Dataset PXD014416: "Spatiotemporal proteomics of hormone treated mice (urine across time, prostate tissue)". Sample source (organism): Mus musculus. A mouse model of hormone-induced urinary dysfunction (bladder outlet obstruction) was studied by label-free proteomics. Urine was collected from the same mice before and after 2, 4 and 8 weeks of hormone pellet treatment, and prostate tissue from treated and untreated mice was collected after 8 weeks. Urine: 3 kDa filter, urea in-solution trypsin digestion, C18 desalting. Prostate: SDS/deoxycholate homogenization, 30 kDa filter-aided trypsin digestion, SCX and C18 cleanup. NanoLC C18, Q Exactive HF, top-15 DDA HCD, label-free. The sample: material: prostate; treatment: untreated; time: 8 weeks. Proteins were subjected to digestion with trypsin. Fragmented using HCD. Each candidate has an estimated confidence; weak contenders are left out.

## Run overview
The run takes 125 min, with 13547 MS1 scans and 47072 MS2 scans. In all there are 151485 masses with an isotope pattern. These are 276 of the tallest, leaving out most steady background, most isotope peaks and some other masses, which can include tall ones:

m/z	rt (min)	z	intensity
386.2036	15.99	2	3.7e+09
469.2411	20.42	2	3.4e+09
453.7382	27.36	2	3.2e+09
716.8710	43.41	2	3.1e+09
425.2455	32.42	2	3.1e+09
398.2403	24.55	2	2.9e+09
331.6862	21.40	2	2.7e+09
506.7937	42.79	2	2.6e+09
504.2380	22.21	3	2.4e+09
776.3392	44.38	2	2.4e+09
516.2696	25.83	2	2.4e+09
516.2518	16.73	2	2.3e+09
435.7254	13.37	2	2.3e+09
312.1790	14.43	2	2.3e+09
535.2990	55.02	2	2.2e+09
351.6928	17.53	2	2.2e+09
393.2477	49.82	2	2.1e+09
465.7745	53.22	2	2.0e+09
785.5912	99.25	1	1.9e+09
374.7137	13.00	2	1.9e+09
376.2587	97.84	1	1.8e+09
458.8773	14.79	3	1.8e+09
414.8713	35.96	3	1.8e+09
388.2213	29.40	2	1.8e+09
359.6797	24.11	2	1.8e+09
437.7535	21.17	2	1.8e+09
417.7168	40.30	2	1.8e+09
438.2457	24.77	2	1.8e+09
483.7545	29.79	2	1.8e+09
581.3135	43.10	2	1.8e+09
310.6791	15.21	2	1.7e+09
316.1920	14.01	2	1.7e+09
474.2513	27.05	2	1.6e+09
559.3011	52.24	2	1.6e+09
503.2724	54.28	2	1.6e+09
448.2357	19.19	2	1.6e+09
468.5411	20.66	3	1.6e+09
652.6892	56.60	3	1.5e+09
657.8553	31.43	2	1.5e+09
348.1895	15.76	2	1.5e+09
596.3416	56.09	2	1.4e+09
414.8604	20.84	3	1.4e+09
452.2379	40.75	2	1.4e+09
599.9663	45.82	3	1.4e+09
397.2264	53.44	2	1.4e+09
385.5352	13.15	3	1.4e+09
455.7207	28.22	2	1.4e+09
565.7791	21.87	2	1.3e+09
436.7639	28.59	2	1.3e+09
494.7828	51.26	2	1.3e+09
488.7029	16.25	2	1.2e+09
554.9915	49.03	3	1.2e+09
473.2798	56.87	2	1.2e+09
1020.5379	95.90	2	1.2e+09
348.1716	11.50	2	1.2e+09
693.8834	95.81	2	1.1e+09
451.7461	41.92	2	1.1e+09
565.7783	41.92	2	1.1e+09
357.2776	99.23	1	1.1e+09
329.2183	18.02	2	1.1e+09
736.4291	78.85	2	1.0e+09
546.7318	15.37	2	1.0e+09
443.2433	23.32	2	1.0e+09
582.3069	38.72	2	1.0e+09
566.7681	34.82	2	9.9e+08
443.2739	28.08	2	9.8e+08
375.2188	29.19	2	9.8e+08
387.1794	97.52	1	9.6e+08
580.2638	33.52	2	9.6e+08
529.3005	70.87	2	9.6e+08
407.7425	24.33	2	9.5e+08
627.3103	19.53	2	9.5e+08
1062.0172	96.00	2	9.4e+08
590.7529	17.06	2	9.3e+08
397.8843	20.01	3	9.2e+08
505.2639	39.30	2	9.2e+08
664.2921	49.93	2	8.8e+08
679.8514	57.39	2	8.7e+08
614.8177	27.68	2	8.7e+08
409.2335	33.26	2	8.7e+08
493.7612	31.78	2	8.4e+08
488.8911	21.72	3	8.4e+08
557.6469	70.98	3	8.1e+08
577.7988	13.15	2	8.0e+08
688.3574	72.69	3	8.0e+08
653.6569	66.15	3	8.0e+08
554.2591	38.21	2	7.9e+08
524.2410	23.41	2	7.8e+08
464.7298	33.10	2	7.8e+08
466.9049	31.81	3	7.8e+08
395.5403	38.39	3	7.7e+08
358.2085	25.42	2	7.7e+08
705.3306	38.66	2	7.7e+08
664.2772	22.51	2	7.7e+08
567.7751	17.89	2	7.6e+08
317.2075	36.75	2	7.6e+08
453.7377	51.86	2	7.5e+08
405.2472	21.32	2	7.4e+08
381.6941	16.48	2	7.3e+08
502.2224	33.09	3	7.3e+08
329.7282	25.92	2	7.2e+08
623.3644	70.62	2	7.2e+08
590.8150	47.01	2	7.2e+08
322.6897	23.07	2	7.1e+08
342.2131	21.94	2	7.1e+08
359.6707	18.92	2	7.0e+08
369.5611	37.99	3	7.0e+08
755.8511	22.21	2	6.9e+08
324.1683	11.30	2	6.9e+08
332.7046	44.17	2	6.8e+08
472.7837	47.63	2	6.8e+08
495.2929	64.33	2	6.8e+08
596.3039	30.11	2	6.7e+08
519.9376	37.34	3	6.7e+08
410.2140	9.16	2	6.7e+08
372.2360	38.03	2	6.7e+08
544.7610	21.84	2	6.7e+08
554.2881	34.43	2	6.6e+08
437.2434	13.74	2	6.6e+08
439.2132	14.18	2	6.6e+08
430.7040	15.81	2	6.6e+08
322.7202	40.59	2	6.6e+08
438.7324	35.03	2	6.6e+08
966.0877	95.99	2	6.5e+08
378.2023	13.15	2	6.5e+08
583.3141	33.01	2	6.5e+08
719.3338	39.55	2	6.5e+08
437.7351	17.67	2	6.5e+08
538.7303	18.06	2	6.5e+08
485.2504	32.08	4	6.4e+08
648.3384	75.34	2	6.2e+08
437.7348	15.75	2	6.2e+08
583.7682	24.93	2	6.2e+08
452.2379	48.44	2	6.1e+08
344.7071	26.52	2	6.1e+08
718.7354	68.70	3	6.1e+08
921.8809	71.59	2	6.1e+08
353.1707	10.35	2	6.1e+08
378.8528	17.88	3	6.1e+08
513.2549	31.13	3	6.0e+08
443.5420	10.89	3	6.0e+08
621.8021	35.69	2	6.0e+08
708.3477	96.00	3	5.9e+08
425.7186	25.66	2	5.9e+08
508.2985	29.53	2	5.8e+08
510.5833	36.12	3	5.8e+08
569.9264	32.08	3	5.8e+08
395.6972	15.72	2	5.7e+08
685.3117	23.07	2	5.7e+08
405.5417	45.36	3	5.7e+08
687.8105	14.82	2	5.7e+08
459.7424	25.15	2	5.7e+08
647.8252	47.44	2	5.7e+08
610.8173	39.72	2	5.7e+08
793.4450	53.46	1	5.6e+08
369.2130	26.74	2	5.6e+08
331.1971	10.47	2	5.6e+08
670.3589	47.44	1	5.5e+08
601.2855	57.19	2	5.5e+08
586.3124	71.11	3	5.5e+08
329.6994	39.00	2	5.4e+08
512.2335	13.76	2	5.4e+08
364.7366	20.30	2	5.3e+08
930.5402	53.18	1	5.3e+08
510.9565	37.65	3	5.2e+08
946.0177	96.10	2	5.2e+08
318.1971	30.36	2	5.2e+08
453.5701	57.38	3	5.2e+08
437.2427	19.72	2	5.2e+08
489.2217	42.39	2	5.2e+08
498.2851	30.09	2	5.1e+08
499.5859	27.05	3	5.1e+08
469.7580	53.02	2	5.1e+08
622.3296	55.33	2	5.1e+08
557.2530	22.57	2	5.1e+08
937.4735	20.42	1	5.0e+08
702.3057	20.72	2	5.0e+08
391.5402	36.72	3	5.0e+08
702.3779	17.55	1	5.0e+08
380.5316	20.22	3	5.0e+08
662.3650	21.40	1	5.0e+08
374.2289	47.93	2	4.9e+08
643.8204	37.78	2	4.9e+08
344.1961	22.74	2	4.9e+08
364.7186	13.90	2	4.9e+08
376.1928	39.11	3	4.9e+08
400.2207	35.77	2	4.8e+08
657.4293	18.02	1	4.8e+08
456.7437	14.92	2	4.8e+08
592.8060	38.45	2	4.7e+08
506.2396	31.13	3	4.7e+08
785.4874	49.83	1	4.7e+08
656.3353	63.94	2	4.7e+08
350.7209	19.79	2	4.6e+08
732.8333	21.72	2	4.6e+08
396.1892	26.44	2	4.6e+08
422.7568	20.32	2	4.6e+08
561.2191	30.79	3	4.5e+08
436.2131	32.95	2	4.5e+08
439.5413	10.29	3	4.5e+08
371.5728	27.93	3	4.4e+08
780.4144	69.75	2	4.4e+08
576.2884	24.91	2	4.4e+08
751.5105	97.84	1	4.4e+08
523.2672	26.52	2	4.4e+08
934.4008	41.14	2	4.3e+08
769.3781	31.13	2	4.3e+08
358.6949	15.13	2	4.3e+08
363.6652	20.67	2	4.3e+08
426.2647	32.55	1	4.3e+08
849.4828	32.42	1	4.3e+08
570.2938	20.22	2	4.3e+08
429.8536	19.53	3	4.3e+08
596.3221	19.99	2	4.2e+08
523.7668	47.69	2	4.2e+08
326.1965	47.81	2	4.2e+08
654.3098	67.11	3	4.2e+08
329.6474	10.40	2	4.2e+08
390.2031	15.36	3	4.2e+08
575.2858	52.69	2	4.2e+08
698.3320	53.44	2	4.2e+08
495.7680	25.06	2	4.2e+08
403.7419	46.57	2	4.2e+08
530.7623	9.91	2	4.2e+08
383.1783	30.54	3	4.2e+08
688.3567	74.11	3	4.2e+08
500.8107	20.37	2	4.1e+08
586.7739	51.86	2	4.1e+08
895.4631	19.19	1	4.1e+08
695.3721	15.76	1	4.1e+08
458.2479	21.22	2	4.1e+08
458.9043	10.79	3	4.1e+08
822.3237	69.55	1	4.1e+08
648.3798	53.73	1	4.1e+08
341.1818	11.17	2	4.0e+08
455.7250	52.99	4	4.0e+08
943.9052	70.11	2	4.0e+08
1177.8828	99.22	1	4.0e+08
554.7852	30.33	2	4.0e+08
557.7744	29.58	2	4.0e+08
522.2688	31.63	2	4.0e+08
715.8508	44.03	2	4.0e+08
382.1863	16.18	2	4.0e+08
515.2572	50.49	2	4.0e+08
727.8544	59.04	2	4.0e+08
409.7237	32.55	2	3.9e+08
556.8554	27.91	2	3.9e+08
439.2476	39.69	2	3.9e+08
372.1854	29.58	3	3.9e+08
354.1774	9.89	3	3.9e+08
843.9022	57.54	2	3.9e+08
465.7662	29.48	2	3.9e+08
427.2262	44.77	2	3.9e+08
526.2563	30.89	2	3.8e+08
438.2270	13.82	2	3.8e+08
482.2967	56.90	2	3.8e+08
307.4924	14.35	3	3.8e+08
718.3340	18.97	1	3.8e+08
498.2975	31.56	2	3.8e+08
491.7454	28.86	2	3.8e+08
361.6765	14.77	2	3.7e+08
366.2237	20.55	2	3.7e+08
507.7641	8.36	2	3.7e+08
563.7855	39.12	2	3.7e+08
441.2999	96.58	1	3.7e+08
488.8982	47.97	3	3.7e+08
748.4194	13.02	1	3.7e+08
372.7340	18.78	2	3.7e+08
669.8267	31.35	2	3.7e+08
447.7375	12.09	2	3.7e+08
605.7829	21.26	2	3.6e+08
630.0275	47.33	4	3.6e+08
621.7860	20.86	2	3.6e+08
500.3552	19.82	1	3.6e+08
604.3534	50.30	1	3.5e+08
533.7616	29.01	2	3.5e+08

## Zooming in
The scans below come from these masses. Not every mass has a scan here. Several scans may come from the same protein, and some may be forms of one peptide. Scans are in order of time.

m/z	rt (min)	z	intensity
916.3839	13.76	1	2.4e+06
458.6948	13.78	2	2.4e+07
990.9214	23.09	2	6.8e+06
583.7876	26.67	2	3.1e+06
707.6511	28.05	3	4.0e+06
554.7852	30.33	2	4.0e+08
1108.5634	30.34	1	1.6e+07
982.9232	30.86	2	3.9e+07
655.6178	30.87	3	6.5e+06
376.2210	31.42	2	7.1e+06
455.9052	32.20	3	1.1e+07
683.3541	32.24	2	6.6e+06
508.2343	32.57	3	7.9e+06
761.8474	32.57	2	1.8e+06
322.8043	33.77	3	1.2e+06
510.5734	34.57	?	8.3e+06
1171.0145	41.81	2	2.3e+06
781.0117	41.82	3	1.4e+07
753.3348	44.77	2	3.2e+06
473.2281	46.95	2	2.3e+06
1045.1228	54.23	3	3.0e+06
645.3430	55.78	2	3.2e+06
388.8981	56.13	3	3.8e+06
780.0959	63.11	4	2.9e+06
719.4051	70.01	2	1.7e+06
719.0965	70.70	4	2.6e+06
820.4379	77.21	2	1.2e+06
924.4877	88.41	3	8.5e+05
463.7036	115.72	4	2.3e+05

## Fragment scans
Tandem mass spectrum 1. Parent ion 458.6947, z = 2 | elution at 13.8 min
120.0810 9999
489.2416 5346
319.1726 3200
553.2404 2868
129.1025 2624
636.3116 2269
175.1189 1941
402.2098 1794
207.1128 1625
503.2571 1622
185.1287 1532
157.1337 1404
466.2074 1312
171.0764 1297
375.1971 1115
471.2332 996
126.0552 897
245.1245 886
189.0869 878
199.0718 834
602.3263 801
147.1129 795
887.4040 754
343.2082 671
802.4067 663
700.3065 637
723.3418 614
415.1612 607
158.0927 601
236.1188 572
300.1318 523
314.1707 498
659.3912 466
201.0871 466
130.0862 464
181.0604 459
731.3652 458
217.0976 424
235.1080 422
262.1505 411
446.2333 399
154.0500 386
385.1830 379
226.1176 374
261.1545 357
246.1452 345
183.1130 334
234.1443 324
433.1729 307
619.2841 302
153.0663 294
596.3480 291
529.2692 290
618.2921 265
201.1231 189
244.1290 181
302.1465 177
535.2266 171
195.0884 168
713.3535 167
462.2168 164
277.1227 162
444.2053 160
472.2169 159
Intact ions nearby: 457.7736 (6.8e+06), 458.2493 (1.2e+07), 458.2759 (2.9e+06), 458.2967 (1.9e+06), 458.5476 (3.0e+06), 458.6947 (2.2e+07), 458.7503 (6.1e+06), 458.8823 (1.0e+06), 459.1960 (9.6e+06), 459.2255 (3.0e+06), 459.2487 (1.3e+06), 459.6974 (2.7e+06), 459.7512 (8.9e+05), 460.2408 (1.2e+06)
Marked peaks: imm. F = 120.0810, y1-NH3 = 158.0927, y1 = 175.1189, a2 = 189.0869, b2-H2O = 199.0718, y2-NH3 = 245.1245, y2 = 262.1505, y5++ = 277.1227, y3-NH3 = 302.1465, y3 = 319.1726, y4-CH4SO = 402.2098, b4-H2O = 433.1729, y4 = 466.2074, y5-CH4SO = 489.2416, y5-H2O = 535.2266, y5 = 553.2404, y6-CH4SO = 636.3116, y6 = 700.3065, y7-CH4SO = 723.3418
Top candidate: ESFSM[Oxidation]GSR
Probability correct: 99%
Protein: Seminal vesicle secretory protein 4 (Svs4, P18419)
Likely interfering peptide: IAEVGAGGNK, 2+, precursor 458.25. Ions: y1 = 147.1129, b2 = 185.1287, y2 = 261.1545, b3 = 314.1707, y4 = 375.1971, y5 = 446.2333, y6 = 503.2571, y7 = 602.3263, y8 = 731.3652, y9 = 802.4067

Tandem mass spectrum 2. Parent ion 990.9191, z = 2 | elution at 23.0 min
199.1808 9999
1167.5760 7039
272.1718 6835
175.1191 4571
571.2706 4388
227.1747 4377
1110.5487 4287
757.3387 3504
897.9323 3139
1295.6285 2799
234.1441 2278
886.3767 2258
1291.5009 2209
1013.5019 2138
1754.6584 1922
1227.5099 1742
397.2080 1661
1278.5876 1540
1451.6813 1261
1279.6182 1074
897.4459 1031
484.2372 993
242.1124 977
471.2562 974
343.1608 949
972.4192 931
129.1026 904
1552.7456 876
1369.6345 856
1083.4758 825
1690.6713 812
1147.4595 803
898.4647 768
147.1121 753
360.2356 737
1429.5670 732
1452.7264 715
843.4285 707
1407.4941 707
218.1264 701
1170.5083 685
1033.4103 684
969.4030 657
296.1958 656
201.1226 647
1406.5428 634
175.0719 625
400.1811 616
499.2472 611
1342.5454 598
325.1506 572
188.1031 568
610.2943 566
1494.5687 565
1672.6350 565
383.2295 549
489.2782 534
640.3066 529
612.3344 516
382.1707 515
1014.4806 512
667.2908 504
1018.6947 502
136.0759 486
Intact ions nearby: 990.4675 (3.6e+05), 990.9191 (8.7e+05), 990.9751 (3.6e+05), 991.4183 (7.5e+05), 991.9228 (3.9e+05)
Marked peaks: y1-H2O = 129.1026, imm. Y = 136.0759, y1 = 147.1121, a2 = 199.1808, b2 = 227.1747, y2 = 234.1441, b3-H2O = 296.1958, b4-H2O = 383.2295, y3 = 397.2080, y4 = 484.2372, y5 = 571.2706, y7 = 757.3387, y8 = 886.3767, y9 = 1033.4103, y10 = 1147.4595, y12-CH4SO = 1227.5099, y12 = 1291.5009, y13 = 1406.5428, y14-CH4SO = 1429.5670, y17-CH4SO = 1690.6713, y17 = 1754.6584
Top candidate: IISSSSDGSNM[Oxidation]EGESSYSK
Probability correct: 99%
Protein: Seminal vesicle secretory protein 4 (Svs4, P18419)

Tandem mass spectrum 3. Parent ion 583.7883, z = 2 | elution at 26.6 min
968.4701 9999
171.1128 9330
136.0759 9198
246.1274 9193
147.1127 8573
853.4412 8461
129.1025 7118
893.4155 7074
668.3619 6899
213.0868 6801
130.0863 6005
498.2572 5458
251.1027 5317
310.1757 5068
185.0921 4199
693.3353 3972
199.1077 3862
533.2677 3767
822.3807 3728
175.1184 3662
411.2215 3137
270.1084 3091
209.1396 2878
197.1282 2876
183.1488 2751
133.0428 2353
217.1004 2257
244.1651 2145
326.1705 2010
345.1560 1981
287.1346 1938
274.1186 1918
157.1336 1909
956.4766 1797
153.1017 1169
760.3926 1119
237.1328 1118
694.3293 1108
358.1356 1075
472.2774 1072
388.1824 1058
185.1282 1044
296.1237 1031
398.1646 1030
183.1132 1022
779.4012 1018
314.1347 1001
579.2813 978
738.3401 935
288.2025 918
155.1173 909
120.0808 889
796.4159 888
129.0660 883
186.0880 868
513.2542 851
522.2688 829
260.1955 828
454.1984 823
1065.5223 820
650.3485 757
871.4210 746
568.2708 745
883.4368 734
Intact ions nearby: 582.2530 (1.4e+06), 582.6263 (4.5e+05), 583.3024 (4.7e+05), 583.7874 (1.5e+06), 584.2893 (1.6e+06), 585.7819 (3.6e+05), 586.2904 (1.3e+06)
Marked peaks: y1-H2O = 129.1025, y1-NH3 = 130.0863, imm. Y = 136.0759, y1 = 147.1127, a2 = 171.1128, PD-CO internal = 185.0921, GQ internal = 186.0880, b2 = 199.1077, PD internal = 213.0868, PDG internal = 270.1084, b3-H2O = 296.1237, y2 = 310.1757, b3 = 314.1347, y6-NH3++ = 326.1705, DGQG internal = 358.1356, PDGQ internal = 398.1646, y3 = 411.2215, y4 = 498.2572, y10++ = 533.2677, PDGQGL internal = 568.2708, y6-H2O = 650.3485, y6 = 668.3619, b8-H2O = 738.3401, y7 = 796.4159, y8 = 853.4412, y9 = 968.4701, y10 = 1065.5223
Top candidate: TPDGQGLSTYK
Probability correct: 99%
Protein: Proteasome adapter and scaffold protein ECM29 (Ecpas, Q6PDI5)

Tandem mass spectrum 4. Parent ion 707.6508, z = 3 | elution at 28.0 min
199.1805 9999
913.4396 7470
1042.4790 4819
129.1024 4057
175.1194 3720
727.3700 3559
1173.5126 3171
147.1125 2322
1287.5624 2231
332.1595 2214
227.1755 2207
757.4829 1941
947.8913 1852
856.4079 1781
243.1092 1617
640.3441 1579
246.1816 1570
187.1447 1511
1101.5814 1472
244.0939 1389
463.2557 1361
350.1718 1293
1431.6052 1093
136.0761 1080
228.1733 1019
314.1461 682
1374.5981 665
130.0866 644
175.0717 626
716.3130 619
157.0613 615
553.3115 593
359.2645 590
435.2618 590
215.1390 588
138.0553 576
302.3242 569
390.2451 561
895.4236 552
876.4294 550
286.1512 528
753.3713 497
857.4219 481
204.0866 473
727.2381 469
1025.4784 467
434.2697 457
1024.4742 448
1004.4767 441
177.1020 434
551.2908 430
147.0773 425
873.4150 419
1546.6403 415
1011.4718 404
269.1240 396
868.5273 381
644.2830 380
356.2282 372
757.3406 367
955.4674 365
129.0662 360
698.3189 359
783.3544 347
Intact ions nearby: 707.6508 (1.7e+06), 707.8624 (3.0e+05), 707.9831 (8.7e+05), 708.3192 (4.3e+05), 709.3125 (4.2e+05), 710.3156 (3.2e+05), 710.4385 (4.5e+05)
Relative to scan 2, this peptide measures about 140.11 Da heavier. Shared peaks include that scan's b2. Moved by the same mass: scan 2's y9 to 1173.5126 (y10 here), y10 to 1287.5624 (y11 here), y12 to 1431.6052 (y13 here), y13 to 1546.6403 (y14 here).
Marked peaks: imm. Y = 136.0761, SS-CO internal = 147.0773, SS-H2O internal = 157.0613, SS internal = 175.0717, y1 = 175.1194, a2 = 199.1805, b2 = 227.1755, y3 = 390.2451, y4 = 553.3115, y5 = 640.3441, y11++ = 644.2830, y13++ = 716.3130, y6 = 727.3700, y7 = 856.4079, y8-H2O = 895.4236, y8 = 913.4396, y18++ = 947.8913, y9-H2O = 1024.4742, y9-H2O isotope = 1025.4784, y9 = 1042.4790, y10 = 1173.5126, y11 = 1287.5624, y12 = 1374.5981, y13 = 1431.6052, y14 = 1546.6403
Top candidate: IISSSSDGSNMEGESSYSKR
Probability correct: 99%
Protein: Seminal vesicle secretory protein 4 (Svs4, P18419)

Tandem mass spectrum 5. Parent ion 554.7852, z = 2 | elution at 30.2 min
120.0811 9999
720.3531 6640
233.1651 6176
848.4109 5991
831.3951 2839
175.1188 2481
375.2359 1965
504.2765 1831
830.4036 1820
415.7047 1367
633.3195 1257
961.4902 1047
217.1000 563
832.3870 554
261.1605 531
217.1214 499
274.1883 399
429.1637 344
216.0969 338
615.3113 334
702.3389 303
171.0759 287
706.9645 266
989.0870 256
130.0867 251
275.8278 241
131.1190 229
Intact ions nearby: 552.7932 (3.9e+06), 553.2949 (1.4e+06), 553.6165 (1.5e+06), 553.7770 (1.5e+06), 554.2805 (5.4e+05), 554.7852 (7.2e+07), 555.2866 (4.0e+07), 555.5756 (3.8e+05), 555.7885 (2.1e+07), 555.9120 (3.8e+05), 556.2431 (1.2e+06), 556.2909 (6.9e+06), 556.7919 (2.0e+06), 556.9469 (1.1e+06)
Marked peaks: imm. F = 120.0811, y1 = 175.1188, QS internal = 216.0969, a2 = 233.1651, b2 = 261.1605, y2 = 274.1883, y3 = 375.2359, y7-H2O++ = 415.7047, y4 = 504.2765, y5-H2O = 615.3113, y5 = 633.3195, y6-H2O = 702.3389, y6 = 720.3531, y7-H2O = 830.4036, y7-NH3 = 831.3951, y7 = 848.4109, y8 = 961.4902
Top candidate: FLQSEETVR
Probability correct: 99%
Protein: Seminal vesicle secretory protein 4 (Svs4, P18419)

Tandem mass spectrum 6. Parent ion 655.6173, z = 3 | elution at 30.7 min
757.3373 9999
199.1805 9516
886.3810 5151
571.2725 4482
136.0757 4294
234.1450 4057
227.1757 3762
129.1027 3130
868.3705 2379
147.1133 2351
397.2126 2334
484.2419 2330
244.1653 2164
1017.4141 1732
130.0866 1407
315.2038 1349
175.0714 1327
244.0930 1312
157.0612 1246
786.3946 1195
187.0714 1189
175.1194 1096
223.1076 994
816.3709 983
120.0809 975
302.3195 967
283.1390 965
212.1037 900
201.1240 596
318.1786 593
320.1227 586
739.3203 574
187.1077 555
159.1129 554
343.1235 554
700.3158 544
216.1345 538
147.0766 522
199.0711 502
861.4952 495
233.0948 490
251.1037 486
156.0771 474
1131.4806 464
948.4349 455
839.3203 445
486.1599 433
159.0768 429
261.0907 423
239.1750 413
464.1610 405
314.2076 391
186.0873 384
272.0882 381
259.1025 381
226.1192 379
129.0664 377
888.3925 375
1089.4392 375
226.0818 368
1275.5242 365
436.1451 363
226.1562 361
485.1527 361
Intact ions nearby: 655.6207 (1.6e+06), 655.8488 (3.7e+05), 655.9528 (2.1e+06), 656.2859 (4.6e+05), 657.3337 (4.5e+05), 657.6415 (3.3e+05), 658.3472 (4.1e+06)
Relative to scan 2, the neutral mass is about 15.99 Da lighter. Shared peaks include scan 2's b2, y1, y2, y3, y4, y5, y7 and y8. Moved by the same mass: scan 2's y9 to 1017.4141, y12 to 1275.5242.
Marked peaks: y1-H2O = 129.1027, y1-NH3 = 130.0866, imm. Y = 136.0757, SS-CO internal = 147.0766, y1 = 147.1133, SS-H2O internal = 157.0612, EG-CO internal = 159.0768, SS internal = 175.0714, EG internal = 187.0714, a2 = 199.1805, IS internal = 201.1240, y2-H2O = 216.1345, SY-CO internal = 223.1076, b2 = 227.1757, ME-CO internal = 233.0948, y2 = 234.1450, SY internal = 251.1037, GSN internal = 259.1025, ME internal = 261.0907, b3 = 314.2076, y3 = 397.2126, y4 = 484.2419, y5 = 571.2725, y6 = 700.3158, y7-H2O = 739.3203, y7 = 757.3373, b9-H2O = 816.3709, y8-H2O = 868.3705, y8 = 886.3810, b10 = 948.4349, y9 = 1017.4141, y12 = 1275.5242
Top candidate: IISSSSDGSNMEGESSYSK
Probability correct: 99%
Protein: Seminal vesicle secretory protein 4 (Svs4, P18419)

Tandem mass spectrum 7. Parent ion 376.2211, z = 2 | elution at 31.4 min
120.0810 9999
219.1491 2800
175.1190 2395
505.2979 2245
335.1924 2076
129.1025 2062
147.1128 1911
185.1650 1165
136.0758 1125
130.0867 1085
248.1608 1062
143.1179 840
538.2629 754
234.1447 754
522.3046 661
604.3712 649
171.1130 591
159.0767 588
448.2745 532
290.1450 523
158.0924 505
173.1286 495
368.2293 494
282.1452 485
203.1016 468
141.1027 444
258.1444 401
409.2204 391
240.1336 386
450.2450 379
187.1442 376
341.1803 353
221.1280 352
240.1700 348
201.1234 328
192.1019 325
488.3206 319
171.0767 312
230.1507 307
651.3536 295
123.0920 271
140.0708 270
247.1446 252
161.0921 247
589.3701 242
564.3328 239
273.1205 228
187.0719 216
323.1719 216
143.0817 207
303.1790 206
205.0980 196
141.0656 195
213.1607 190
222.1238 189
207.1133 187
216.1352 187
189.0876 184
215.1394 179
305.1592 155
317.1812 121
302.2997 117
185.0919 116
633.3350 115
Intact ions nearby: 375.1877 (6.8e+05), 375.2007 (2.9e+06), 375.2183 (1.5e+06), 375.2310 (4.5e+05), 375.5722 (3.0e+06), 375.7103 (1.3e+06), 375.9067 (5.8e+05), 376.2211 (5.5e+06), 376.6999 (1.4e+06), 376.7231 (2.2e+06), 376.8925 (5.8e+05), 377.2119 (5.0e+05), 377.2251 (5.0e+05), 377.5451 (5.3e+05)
Marked peaks: imm. F = 120.0810, y1-H2O = 129.1025, y1-NH3 = 130.0867, GL-CO internal = 143.1179, y1 = 147.1128, ST-CO internal = 161.0921, ST-H2O internal = 171.0767, GL internal = 171.1130, LS-CO internal = 173.1286, ST internal = 189.0876, LS internal = 201.1234, a2 = 219.1491, y2-H2O = 230.1507, GLS-H2O internal = 240.1336, b2 = 247.1446, y2 = 248.1608, GLS internal = 258.1444, y3-H2O = 317.1812, y3 = 335.1924, y4 = 448.2745, y5 = 505.2979, y6 = 604.3712
Top candidate: FVGLSTK
Probability correct: 99%
Protein: Beta-galactosidase-1-like protein 3 (Glb1l3, A2RSQ1)

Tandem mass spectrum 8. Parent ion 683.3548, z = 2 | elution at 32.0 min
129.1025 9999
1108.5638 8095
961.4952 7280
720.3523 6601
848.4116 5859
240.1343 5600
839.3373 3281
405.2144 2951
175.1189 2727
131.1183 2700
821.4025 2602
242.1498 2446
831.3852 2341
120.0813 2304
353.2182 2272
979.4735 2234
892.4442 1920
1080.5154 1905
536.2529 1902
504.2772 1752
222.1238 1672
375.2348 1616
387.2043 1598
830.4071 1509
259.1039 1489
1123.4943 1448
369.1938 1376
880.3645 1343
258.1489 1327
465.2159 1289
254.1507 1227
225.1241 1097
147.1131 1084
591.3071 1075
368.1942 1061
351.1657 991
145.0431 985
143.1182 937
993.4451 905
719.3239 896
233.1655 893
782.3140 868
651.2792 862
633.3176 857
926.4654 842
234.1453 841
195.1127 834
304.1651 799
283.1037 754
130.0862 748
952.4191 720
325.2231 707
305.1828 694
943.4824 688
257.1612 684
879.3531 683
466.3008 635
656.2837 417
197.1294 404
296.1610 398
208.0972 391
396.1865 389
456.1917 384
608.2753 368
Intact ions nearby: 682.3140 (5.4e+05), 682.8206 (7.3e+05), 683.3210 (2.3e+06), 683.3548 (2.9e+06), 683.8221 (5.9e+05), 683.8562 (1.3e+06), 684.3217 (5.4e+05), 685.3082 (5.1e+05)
Relative to scan 5, the neutral mass is about 257.14 Da heavier. The peaks in common include that scan's y1, y3, y4, y5, y6, y7 and y8.
Marked peaks: imm. F = 120.0813, y1 = 175.1189, b2-H2O = 240.1343, LQ internal = 242.1498, y2-NH3 = 257.1612, y3 = 375.2348, b3-H2O = 387.2043, b3 = 405.2144, y4 = 504.2772, y5 = 633.3176, y6 = 720.3523, y7-H2O = 830.4071, y7-NH3 = 831.3852, y7 = 848.4116, y8-H2O = 943.4824, y8 = 961.4952, y9 = 1108.5638
Top candidate: EKFLQSEETVR
Probability correct: 99%
Protein: Seminal vesicle secretory protein 4 (Svs4, P18419)

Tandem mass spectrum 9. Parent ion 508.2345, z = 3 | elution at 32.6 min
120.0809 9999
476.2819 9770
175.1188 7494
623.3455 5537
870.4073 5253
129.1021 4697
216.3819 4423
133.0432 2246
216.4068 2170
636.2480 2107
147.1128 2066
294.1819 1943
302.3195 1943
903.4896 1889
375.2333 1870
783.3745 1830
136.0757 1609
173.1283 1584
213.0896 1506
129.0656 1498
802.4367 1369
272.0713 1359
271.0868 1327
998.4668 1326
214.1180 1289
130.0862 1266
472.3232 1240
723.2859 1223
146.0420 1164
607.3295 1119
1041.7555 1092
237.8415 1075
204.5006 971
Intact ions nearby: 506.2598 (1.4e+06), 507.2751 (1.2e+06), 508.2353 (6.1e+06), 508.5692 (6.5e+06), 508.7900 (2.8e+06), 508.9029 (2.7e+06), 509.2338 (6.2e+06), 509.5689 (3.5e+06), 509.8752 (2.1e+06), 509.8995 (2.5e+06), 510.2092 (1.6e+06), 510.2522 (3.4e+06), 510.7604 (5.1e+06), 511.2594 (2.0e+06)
Marked peaks: imm. F = 120.0809, imm. C(cam) = 133.0432, y1 = 175.1188, b2-H2O = 271.0868, b2-NH3 = 272.0713, y3 = 375.2333, y4 = 476.2819, y5 = 623.3455, b5-NH3 = 636.2480, b6-NH3 = 723.2859, y6 = 783.3745, y7 = 870.4073, y8 = 998.4668
Top candidate: QC[Carbamidomethyl]VHQSC[Carbamidomethyl]FTSLR
Probability correct: 99%
Protein: Microfibrillar-associated protein 5 (Mfap5, Q9QZJ6)

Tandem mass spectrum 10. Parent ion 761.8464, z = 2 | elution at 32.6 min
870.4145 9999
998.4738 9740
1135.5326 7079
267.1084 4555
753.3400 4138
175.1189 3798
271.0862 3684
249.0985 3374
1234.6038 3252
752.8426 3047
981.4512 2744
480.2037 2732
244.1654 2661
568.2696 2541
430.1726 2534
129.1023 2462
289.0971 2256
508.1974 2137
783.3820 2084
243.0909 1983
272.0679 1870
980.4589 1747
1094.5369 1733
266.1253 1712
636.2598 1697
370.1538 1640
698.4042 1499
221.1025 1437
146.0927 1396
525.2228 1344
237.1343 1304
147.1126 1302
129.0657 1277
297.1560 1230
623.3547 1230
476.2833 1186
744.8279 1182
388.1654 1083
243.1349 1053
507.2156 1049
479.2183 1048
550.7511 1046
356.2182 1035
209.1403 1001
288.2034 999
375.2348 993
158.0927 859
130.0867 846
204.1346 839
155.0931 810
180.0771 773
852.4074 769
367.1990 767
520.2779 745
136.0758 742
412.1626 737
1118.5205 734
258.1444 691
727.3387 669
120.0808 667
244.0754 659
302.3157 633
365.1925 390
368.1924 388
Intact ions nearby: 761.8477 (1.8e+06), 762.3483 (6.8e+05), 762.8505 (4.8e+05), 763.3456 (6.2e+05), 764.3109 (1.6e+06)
The same neutral mass as scan 9, in a different charge state and at about the same time. Recurring here: that scan's y1, y3, y4, y5, y6, y7 and y8.
Marked peaks: imm. F = 120.0808, y1-NH3 = 158.0927, y1 = 175.1189, VH-CO internal = 209.1403, VH internal = 237.1343, HQ internal = 266.1253, b2-H2O = 271.0862, b2-NH3 = 272.0679, y2 = 288.2034, b2 = 289.0971, VHQ internal = 365.1925, b3-H2O = 370.1538, y3 = 375.2348, b3 = 388.1654, y4 = 476.2833, b4-H2O = 507.2156, b4-NH3 = 508.1974, b4 = 525.2228, y9++ = 568.2696, y5 = 623.3547, b5-NH3 = 636.2598, precursor-H2O++ = 752.8426, precursor-NH3++ = 753.3400, y6 = 783.3820, y7-H2O = 852.4074, y7 = 870.4145, y8-H2O = 980.4589, y8-NH3 = 981.4512, y8 = 998.4738, y9 = 1135.5326, y10 = 1234.6038
Top candidate: QC[Carbamidomethyl]VHQSC[Carbamidomethyl]FTSLR
Probability correct: 99%
Protein: Microfibrillar-associated protein 5 (Mfap5, Q9QZJ6)

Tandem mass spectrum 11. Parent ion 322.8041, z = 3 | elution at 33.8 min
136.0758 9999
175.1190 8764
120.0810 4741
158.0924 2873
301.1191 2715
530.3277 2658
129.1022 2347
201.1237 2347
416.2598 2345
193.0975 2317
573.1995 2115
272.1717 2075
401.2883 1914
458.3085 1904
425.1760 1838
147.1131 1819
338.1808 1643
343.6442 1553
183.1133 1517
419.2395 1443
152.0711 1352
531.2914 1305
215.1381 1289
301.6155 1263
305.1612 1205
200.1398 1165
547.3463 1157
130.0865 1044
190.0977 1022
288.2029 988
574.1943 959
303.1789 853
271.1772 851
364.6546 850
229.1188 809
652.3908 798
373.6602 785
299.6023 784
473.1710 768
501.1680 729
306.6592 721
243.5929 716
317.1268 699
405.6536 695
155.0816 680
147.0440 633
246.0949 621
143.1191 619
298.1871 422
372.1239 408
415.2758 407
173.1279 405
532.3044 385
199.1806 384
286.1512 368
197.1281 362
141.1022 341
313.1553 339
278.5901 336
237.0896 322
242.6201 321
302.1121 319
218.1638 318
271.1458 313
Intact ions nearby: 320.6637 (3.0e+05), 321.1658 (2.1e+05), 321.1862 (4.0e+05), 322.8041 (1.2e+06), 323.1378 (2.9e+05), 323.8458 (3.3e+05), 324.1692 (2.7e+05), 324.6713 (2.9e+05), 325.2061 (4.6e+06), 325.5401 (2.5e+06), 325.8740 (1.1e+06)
Marked peaks: y1-H2O = 129.1022, y1-NH3 = 130.0865, y1 = 147.1131, y2-H2O = 200.1398, y2-NH3 = 201.1237, b2 = 302.1121, precursor-NH3+++ = 317.1268, b4 = 473.1710
Top candidate: WDGNEM[Oxidation]AK
Probability correct: 90%
Protein: BRISC and BRCA1-A complex member 2 (Babam2, Q8K3W0)

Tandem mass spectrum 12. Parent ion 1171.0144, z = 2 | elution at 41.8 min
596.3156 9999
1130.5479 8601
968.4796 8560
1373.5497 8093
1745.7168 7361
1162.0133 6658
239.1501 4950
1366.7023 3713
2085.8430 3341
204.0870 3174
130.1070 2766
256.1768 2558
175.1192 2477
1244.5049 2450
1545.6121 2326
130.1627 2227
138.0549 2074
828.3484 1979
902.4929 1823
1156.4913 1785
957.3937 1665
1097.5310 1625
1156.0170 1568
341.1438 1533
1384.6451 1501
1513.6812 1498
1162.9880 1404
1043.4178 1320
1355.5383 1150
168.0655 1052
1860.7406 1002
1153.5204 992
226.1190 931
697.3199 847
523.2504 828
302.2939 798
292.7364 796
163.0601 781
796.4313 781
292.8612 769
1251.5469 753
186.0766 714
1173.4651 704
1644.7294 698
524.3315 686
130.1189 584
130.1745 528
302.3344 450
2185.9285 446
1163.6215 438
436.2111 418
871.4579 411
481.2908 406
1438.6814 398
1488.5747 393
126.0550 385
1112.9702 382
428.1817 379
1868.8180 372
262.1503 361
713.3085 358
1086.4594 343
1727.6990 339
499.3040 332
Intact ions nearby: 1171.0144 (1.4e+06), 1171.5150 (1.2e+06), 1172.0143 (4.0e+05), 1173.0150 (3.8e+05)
Marked peaks: y1 = 175.1192, PQ internal = 226.1190, b2-NH3 = 239.1501, b2 = 256.1768, y2 = 262.1503, PQD internal = 341.1438, y4 = 436.2111, b4 = 481.2908, y5 = 523.2504, b5 = 596.3156, y7 = 697.3199, b7 = 796.4313, y8 = 828.3484, y9 = 957.3937, b9 = 968.4796, y20++ = 1043.4178, b10 = 1097.5310, y21-NH3++ = 1112.9702, precursor-H2O++ = 1162.0133, y11 = 1173.4651, y12 = 1244.5049, y13-H2O = 1355.5383, y13 = 1373.5497, b13 = 1384.6451, y14 = 1488.5747, b14 = 1513.6812, y15 = 1545.6121, b15 = 1644.7294, y17-H2O = 1727.6990, y17 = 1745.7168, y18 = 1860.7406, y20 = 2085.8430
Top candidate: VRPQDSIGDEASEEMSSSSSSR
Probability correct: 99%
Protein: Seminal vesicle secretory protein 4 (Svs4, P18419)

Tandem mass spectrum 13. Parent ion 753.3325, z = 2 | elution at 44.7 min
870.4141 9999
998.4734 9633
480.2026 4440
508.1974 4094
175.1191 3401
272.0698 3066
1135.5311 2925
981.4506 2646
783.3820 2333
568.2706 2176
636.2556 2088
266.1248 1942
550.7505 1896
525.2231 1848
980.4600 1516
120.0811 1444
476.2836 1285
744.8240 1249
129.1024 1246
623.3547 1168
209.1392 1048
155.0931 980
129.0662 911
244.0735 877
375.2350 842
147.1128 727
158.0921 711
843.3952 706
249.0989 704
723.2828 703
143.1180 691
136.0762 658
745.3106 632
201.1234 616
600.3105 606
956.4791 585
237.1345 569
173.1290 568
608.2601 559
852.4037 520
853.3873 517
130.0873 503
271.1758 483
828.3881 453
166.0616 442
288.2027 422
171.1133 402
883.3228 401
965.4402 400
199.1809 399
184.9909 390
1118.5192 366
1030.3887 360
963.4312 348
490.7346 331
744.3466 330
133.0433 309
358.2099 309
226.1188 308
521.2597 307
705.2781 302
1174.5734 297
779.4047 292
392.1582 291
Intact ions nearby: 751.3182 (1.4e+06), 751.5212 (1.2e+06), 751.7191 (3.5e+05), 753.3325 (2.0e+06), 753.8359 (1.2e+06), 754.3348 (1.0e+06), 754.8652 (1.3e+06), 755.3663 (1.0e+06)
Compared with scan 10, this peptide measures about 17.03 Da lighter. The peaks in common include scan 10's y3, y4, y5, y6, y7, y8, y9 and y9++. Shifted by that mass: that scan's b2 to 272.0698, b4 to 508.1974.
Marked peaks: imm. F = 120.0811, imm. C(cam) = 133.0433, y1-NH3 = 158.0921, SL-CO internal = 173.1290, y1 = 175.1191, SL internal = 201.1234, VH-CO internal = 209.1392, VH internal = 237.1345, a2 = 244.0735, HQ internal = 266.1248, y2-NH3 = 271.1758, b2 = 272.0698, y2 = 288.2027, y3-NH3 = 358.2099, y3 = 375.2350, y4 = 476.2836, a4 = 480.2026, y8-H2O++ = 490.7346, b4 = 508.1974, C[Carbamidomethyl]VHQ internal = 525.2231, y9++ = 568.2706, a5 = 608.2601, y5 = 623.3547, b5 = 636.2556, b6-H2O = 705.2781, b6 = 723.2828, precursor-NH3++ = 744.8240, y6 = 783.3820, y7-H2O = 852.4037, y7-NH3 = 853.3873, y7 = 870.4141, b7 = 883.3228, y8-H2O = 980.4600, y8-NH3 = 981.4506, y8 = 998.4734, b8 = 1030.3887, y9 = 1135.5311
Top candidate: [Gln->pyro-Glu]-QC[Carbamidomethyl]VHQSC[Carbamidomethyl]FTSLR
Probability correct: 99%
Protein: Microfibrillar-associated protein 5 (Mfap5, Q9QZJ6)

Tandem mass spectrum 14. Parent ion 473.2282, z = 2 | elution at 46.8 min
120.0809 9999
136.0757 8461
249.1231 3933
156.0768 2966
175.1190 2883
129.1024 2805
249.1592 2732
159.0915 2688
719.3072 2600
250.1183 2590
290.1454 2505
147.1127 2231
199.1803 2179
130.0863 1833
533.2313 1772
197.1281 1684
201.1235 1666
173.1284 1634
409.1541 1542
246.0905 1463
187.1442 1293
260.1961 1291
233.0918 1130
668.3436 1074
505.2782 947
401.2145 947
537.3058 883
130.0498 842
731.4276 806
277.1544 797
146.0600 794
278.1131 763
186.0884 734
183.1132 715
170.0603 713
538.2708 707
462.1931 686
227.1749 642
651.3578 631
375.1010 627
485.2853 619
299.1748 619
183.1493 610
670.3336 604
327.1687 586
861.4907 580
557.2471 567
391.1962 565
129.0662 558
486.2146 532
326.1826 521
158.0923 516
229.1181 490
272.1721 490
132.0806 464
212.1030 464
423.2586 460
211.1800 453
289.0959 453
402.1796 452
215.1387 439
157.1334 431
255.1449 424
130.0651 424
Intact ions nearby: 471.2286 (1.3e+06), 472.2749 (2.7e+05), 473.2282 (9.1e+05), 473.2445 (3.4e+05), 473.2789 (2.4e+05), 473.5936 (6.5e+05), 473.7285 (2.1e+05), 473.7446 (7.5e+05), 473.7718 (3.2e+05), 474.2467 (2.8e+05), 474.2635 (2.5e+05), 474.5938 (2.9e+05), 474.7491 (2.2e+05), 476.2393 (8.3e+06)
Marked peaks: y1-H2O = 129.1024, y1-NH3 = 130.0863, imm. Y = 136.0757, y1 = 147.1127, a2 = 250.1183, y2 = 260.1961, b2 = 278.1131, NYL internal = 391.1962, b3 = 409.1541, y3 = 423.2586, y4 = 537.3058, y5 = 668.3436
Top candidate: NYMNYLK
Probability correct: 99%
Protein: Beta-galactosidase-1-like protein 3 (Glb1l3, A2RSQ1)
Likely interfering peptide: EVVETPLLHPER, 3+, precursor 473.59. Ions: y1 = 175.1190, b2 = 229.1181, y3 = 401.2145, y4 = 538.2708, y5 = 651.3578, y7 = 861.4907

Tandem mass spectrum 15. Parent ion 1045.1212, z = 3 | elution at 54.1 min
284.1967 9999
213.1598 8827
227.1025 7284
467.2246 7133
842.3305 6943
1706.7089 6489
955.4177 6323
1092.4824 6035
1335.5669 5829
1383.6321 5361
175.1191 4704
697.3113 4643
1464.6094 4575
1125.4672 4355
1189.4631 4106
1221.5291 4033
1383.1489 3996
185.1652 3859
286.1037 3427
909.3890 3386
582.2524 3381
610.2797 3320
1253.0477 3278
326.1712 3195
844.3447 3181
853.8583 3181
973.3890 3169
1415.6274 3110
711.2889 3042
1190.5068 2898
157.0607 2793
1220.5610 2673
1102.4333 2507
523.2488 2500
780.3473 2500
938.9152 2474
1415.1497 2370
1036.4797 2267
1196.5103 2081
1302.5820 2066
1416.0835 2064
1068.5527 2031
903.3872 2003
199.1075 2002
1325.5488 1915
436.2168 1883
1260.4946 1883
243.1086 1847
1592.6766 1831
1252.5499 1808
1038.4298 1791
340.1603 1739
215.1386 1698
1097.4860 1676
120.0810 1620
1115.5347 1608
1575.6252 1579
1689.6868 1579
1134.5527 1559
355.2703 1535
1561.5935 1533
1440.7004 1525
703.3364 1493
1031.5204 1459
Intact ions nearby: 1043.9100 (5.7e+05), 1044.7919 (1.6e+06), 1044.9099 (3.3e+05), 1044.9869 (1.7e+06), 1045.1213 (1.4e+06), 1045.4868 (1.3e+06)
Marked peaks: imm. F = 120.0810, b2-H2O = 157.0607, y1 = 175.1191, b3-H2O = 286.1037, PEV internal = 326.1712, y4 = 436.2168, y5 = 523.2488, y6 = 610.2797, y7 = 697.3113, y8-CH4SO = 780.3473, y8 = 844.3447, y9-CH4SO = 909.3890, y9 = 973.3890, b9 = 1031.5204, y10-CH4SO = 1038.4298, y10 = 1102.4333, y11-CH4SO = 1125.4672, y11 = 1189.4631, y12-CH4SO = 1196.5103, y23++ = 1252.5499, b23-H2O++ = 1253.0477, y12 = 1260.4946, y13-CH4SO = 1325.5488, y15 = 1561.5935
Top candidate: SSEPEVFVRPQDSIGDEASEEM[Oxidation]SSSSSSR isolated at M+1
Probability correct: 80%
Alternative assignments: SSEPEVFVRPQ[Deamidated]DSIGDEASEEM[Oxidation]SSSSSSR [15%]
Protein: Seminal vesicle secretory protein 4 (Svs4, P18419)

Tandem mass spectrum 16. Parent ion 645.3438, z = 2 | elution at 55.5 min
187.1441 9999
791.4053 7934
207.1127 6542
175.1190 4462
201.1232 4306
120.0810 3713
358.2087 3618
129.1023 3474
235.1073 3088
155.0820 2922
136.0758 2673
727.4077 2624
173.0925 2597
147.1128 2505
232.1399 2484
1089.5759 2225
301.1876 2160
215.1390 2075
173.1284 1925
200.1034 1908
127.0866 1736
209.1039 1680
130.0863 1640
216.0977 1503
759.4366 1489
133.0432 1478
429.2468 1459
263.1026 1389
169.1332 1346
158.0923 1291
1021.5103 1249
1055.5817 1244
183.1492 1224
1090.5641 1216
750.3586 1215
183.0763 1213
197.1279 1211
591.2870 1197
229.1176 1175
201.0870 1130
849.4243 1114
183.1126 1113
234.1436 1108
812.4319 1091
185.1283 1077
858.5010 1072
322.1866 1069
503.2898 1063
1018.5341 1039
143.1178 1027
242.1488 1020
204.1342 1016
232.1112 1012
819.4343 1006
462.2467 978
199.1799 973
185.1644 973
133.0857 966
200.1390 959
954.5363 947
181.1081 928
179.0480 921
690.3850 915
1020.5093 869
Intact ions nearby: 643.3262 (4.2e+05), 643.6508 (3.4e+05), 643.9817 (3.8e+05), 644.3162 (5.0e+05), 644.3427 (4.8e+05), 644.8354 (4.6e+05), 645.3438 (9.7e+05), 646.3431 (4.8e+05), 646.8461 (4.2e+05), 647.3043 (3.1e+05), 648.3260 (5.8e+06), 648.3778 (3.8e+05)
Marked peaks: imm. F = 120.0810, y1-H2O = 129.1023, y1-NH3 = 130.0863, y1 = 147.1128, y2 = 204.1342, a2 = 207.1127, TGG internal = 216.0977, b2 = 235.1073, LAG internal = 242.1488, y3 = 301.1876, y4 = 358.2087, y5 = 429.2468, y8 = 727.4077, y11 = 954.5363, y12 = 1055.5817
Top candidate: SFTGGLGQLAGPGK
Probability correct: 99%
Protein: TSC22 domain family protein 4 (Tsc22d4, Q9EQN3)

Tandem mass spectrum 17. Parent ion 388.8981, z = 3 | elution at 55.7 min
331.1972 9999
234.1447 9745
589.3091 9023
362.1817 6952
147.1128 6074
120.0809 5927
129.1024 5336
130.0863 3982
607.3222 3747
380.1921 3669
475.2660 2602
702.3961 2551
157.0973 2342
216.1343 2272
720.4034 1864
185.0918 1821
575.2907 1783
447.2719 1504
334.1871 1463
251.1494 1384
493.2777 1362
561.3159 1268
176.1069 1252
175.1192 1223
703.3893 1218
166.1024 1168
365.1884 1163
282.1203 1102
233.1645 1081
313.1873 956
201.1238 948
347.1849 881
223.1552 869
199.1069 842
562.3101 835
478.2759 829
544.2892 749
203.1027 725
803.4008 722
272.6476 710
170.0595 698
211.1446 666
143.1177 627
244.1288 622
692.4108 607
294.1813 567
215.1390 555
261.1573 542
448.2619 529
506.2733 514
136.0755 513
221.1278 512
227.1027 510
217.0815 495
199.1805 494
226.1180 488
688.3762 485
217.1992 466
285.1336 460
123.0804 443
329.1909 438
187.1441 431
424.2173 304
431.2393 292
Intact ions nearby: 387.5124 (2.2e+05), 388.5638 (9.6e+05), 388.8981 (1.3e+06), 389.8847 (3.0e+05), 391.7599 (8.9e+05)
Marked peaks: y1-H2O = 129.1024, y1-NH3 = 130.0863, y1 = 147.1128, y3-H2O++ = 157.0973, y3++ = 166.1024, PS internal = 185.0918, IP internal = 211.1446, a2 = 215.1390, y2-H2O = 216.1343, LH-CO internal = 223.1552, y2 = 234.1447, LH internal = 251.1494, y3-H2O = 313.1873, y3 = 331.1972, b3-H2O = 362.1817, b3 = 380.1921, b4-H2O = 475.2660, LHIN internal = 478.2759, b4 = 493.2777, b5-H2O = 589.3091, b5 = 607.3222, a6 = 692.4108, b6-H2O = 702.3961, b6 = 720.4034
Top candidate: ELHINLIPSK isolated at M+1
Probability correct: 90%
Alternative assignments: HLLENLNALK [5%]
Protein: Heat shock protein HSP 90-alpha (Hsp90aa1, P07901)

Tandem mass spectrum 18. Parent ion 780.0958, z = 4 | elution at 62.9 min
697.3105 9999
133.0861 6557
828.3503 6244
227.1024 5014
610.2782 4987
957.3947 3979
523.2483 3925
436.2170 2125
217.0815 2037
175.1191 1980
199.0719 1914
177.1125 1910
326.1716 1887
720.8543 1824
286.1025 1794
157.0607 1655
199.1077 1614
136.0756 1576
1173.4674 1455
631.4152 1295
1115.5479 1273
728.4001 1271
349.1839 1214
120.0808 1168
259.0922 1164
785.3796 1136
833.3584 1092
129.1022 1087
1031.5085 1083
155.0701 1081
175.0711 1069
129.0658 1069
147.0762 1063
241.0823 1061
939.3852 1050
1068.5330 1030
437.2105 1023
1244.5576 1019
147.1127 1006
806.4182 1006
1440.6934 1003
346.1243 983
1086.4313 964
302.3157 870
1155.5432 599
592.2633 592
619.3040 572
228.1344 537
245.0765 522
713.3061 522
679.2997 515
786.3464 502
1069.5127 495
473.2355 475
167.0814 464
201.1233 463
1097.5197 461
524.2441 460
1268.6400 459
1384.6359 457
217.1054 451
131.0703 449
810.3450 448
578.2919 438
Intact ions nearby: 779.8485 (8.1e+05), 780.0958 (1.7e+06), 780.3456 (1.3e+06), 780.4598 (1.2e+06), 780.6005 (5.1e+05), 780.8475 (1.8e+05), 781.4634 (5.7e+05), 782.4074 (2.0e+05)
Marked peaks: imm. F = 120.0808, a2 = 147.0762, b2-H2O = 157.0607, b2 = 175.0711, y1 = 175.1191, SE-H2O internal = 199.0719, EP-CO internal = 199.1077, SI internal = 201.1233, SE internal = 217.0815, EP internal = 227.1024, EE-H2O internal = 241.0823, DE internal = 245.0765, EE internal = 259.0922, b3-H2O = 286.1025, PEV internal = 326.1716, SEE internal = 346.1243, y3 = 349.1839, y4 = 436.2170, PEVF internal = 473.2355, y5 = 523.2483, y6-H2O = 592.2633, y6 = 610.2782, y7-H2O = 679.2997, y7 = 697.3105, y8-H2O = 810.3450, y8 = 828.3503, y9-H2O = 939.3852, y9 = 957.3947, b9 = 1031.5085, y10 = 1086.4313, y11 = 1173.4674, y23++ = 1244.5576
Top candidate: SSEPEVFVRPQDSIGDEASEEMSSSSSSR isolated at M+1
Probability correct: 90%
Protein: Seminal vesicle secretory protein 4 (Svs4, P18419)

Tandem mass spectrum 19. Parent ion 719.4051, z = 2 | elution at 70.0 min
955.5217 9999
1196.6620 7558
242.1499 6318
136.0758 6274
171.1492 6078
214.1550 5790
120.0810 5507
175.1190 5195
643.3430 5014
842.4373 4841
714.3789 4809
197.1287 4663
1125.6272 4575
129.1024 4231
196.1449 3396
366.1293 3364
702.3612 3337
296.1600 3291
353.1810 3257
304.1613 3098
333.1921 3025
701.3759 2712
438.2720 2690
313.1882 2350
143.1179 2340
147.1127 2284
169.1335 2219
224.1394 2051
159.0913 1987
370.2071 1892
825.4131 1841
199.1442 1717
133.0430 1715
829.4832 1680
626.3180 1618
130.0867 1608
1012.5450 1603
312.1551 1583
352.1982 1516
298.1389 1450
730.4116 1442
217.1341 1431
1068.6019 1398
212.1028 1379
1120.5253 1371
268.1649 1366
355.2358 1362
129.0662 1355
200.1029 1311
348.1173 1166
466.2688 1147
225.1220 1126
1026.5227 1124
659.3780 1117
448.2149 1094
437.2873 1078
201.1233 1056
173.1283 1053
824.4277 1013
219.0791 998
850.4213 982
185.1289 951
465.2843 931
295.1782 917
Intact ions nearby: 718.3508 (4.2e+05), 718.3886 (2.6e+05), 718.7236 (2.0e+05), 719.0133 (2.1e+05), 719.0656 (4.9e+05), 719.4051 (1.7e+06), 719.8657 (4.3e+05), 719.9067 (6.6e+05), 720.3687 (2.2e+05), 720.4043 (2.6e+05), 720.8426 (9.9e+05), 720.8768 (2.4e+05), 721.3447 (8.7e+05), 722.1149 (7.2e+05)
Marked peaks: AG internal = 129.0662, y1 = 175.1190, LA internal = 185.1289, QA internal = 200.1029, a2 = 214.1550, b2-H2O = 224.1394, b2-NH3 = 225.1220, b2 = 242.1499, b3-H2O = 295.1782, b3-NH3 = 296.1600, y2 = 304.1613, b3 = 313.1882, b4-H2O = 352.1982, b4-NH3 = 353.1810, ILQ internal = 355.2358, b4 = 370.2071, b5-H2O = 465.2843, b5-NH3 = 466.2688, y5-NH3 = 626.3180, y5 = 643.3430, y6 = 714.3789, y7-H2O = 824.4277, y7-NH3 = 825.4131, y7 = 842.4373, y8 = 955.5217, y9 = 1068.6019, y10 = 1125.6272, y11 = 1196.6620
Top candidate: QLAGILQAPLEER
Probability correct: 99%
Protein: Vacuolar protein-sorting-associated protein 36 (Vps36, Q91XD6)

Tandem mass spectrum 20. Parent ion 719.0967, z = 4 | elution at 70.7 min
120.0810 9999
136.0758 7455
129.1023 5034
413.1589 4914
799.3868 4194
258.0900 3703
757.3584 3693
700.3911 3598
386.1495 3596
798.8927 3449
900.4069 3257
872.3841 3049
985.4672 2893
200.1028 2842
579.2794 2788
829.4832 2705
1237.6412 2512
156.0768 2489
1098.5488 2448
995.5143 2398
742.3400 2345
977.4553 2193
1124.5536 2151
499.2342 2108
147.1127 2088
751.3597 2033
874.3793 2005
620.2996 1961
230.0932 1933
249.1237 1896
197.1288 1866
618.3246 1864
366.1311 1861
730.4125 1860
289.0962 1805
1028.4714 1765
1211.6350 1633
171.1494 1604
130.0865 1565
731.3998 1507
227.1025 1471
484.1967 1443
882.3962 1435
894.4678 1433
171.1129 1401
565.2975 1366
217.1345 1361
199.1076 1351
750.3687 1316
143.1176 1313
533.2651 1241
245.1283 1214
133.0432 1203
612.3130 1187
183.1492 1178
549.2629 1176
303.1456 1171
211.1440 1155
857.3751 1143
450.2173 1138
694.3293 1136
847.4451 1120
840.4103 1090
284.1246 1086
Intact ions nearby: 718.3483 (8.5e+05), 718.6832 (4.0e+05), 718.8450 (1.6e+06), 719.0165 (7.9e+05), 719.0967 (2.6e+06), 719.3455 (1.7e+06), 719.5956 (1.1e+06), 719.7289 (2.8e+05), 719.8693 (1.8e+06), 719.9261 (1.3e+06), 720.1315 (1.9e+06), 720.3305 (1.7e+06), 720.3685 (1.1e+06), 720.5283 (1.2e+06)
Marked peaks: none made
Top candidate: no reliable match

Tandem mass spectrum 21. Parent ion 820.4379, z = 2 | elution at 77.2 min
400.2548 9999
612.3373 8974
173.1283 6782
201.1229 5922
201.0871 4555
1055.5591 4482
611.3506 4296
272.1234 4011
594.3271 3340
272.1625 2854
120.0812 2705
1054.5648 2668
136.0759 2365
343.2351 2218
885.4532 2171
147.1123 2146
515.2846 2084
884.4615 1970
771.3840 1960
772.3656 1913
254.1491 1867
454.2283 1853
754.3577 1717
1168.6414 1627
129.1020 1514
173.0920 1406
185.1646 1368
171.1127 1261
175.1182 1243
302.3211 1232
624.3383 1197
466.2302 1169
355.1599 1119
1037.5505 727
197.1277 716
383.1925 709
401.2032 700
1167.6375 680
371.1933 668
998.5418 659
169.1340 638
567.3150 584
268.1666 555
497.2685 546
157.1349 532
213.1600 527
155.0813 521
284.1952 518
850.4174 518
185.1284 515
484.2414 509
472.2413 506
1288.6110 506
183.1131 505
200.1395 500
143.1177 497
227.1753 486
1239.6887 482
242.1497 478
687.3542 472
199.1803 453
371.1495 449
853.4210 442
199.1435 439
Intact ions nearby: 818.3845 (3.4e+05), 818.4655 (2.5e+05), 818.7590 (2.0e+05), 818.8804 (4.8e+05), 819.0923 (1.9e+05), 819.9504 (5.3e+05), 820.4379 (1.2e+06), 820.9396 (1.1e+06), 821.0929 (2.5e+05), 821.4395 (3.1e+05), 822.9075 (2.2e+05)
Marked peaks: y1-H2O = 129.1020, VA-CO internal = 143.1177, y1 = 147.1123, GP internal = 155.0813, AL-CO internal = 157.1349, PV-CO internal = 169.1340, VA internal = 171.1127, AE-CO internal = 173.0920, a2 = 173.1283, b2-H2O = 183.1131, AL internal = 185.1284, PV internal = 197.1277, IL-CO internal = 199.1803, AE internal = 201.0871, b2 = 201.1229, IL internal = 227.1753, ALG internal = 242.1497, b3-H2O = 254.1491, AEA internal = 272.1234, b3 = 272.1625, LGI internal = 284.1952, y3 = 343.2351, VAEA internal = 371.1933, b4-H2O = 383.1925, y4 = 400.2548, b4 = 401.2032, b5-H2O = 454.2283, PN[Deamidated]GPV internal = 466.2302, b5 = 472.2413, y5 = 515.2846, b6-H2O = 567.3150, y6 = 612.3373, b7-H2O = 624.3383, y7 = 772.3656, y8 = 885.4532, y9 = 998.5418, y10 = 1055.5591, y11 = 1168.6414, y12 = 1239.6887
Top candidate: TVAEALGILC[Carbamidomethyl]PN[Deamidated]GPVK
Probability correct: 99%
Protein: Beta-galactosidase (Glb1, P23780)

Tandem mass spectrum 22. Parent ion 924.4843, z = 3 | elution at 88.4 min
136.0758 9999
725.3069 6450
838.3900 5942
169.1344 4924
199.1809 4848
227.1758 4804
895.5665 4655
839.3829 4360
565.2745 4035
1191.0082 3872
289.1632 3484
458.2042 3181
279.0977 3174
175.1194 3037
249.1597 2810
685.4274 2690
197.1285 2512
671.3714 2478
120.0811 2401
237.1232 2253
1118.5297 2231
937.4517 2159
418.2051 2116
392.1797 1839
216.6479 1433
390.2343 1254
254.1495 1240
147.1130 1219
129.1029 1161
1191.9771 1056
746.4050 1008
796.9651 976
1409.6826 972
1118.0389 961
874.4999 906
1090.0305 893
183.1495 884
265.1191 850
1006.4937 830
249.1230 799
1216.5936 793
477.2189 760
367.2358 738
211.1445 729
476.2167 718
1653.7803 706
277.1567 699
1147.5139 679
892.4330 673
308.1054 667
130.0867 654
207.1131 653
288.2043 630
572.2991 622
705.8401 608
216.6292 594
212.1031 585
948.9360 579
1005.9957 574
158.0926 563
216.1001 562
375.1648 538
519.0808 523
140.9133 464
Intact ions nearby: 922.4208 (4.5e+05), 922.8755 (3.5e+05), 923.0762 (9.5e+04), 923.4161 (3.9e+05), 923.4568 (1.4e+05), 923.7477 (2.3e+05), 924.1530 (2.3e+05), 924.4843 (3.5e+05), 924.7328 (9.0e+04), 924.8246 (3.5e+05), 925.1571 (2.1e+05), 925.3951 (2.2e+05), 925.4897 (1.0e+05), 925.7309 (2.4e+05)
Marked peaks: y1-H2O = 129.1029, y1-NH3 = 130.0867, imm. Y = 136.0758, y1 = 147.1130, a2 = 199.1809, b2 = 227.1758, PVG internal = 254.1495, LPVG internal = 367.2358, y4 = 390.2343, y7 = 746.4050, y8 = 874.4999, y20++ = 1090.0305, y21++ = 1118.5297, y23++ = 1216.5936, y12 = 1409.6826
Top candidate: LILPVGPAGGN[Deamidated]QMLEQYDKLQDGSVK
Probability correct: 50%
Alternative assignments: LILPVGPAGGNQ[Deamidated]MLEQYDKLQDGSVK [15%]; LILPVGPAGGNQMLEQ[Deamidated]YDKLQDGSVK [10%]
Protein: Protein-L-isoaspartate(D-aspartate) O-methyltransferase (Pcmt1, P23506), if the peptide is right

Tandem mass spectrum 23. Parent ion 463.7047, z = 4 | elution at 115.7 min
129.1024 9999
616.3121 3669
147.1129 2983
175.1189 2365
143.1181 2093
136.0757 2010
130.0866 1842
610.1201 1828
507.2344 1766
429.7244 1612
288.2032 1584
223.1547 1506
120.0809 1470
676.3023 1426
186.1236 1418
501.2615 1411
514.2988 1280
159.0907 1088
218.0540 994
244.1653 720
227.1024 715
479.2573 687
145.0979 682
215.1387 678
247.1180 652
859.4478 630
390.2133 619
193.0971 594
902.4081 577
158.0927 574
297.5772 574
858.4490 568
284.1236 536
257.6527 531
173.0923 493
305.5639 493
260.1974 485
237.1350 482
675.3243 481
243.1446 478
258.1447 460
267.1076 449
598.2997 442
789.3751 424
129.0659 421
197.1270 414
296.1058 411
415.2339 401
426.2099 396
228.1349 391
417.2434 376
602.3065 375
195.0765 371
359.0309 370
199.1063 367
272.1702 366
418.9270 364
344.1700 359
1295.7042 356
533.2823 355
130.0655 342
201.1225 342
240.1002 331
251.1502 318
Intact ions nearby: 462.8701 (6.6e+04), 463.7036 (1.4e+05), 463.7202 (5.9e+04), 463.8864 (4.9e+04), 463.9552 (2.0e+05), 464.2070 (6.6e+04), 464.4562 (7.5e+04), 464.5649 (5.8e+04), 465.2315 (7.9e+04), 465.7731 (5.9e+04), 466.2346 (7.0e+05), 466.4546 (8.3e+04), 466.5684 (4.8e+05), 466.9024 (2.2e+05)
Marked peaks: none made
Top candidate: no peptide assigned

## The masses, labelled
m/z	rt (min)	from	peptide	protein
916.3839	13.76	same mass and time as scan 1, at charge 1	ESFSM[Oxidation]GSR	Svs4
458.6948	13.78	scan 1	ESFSM[Oxidation]GSR	Svs4
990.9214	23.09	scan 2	IISSSSDGSNM[Oxidation]EGESSYSK	Svs4
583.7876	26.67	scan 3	TPDGQGLSTYK	Ecpas
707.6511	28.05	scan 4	IISSSSDGSNMEGESSYSKR	Svs4
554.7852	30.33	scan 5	FLQSEETVR	Svs4
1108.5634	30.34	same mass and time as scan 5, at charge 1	FLQSEETVR	Svs4
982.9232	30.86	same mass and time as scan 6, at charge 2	IISSSSDGSNMEGESSYSK	Svs4
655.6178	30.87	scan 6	IISSSSDGSNMEGESSYSK	Svs4
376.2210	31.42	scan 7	FVGLSTK	Glb1l3
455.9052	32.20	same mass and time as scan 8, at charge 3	EKFLQSEETVR	Svs4
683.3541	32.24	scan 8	EKFLQSEETVR	Svs4
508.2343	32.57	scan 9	QC[Carbamidomethyl]VHQSC[Carbamidomethyl]FTSLR	Mfap5
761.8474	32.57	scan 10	QC[Carbamidomethyl]VHQSC[Carbamidomethyl]FTSLR	Mfap5
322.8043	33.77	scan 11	WDGNEM[Oxidation]AK	Babam2
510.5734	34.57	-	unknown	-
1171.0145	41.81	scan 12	VRPQDSIGDEASEEMSSSSSSR	Svs4
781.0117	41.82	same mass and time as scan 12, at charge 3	VRPQDSIGDEASEEMSSSSSSR	Svs4
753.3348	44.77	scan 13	[Gln->pyro-Glu]-QC[Carbamidomethyl]VHQSC[Carbamidomethyl]FTSLR	Mfap5
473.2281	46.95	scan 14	NYMNYLK	Glb1l3
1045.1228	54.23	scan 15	SSEPEVFVRPQDSIGDEASEEM[Oxidation]SSSSSSR isolated at M+1 (uncertain)	Svs4
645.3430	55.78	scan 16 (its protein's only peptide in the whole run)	SFTGGLGQLAGPGK	Tsc22d4 (rests on one peptide)
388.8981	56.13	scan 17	ELHINLIPSK isolated at M+1	Hsp90aa1
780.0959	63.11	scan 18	SSEPEVFVRPQDSIGDEASEEMSSSSSSR isolated at M+1	Svs4
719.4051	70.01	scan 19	QLAGILQAPLEER	Vps36
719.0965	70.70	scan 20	unknown	-
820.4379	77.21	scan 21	TVAEALGILC[Carbamidomethyl]PN[Deamidated]GPVK	Glb1
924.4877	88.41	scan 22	LILPVGPAGGN[Deamidated]QMLEQYDKLQDGSVK (uncertain)	Pcmt1, if the peptide is right
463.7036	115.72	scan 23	unknown	-

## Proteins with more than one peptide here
- Scans 1, 2, 4, 5, 6, 8, 12, 15 and 18: 7 peptides of Seminal vesicle secretory protein 4 (Svs4, P18419). These scans cover residues 26-44, 50-78 and 83-102 of its 113 residues.
- Scans 7 and 14: 2 peptides of Beta-galactosidase-1-like protein 3 (Glb1l3, A2RSQ1). These scans cover residues 41-47 and 212-218 of its 649 residues.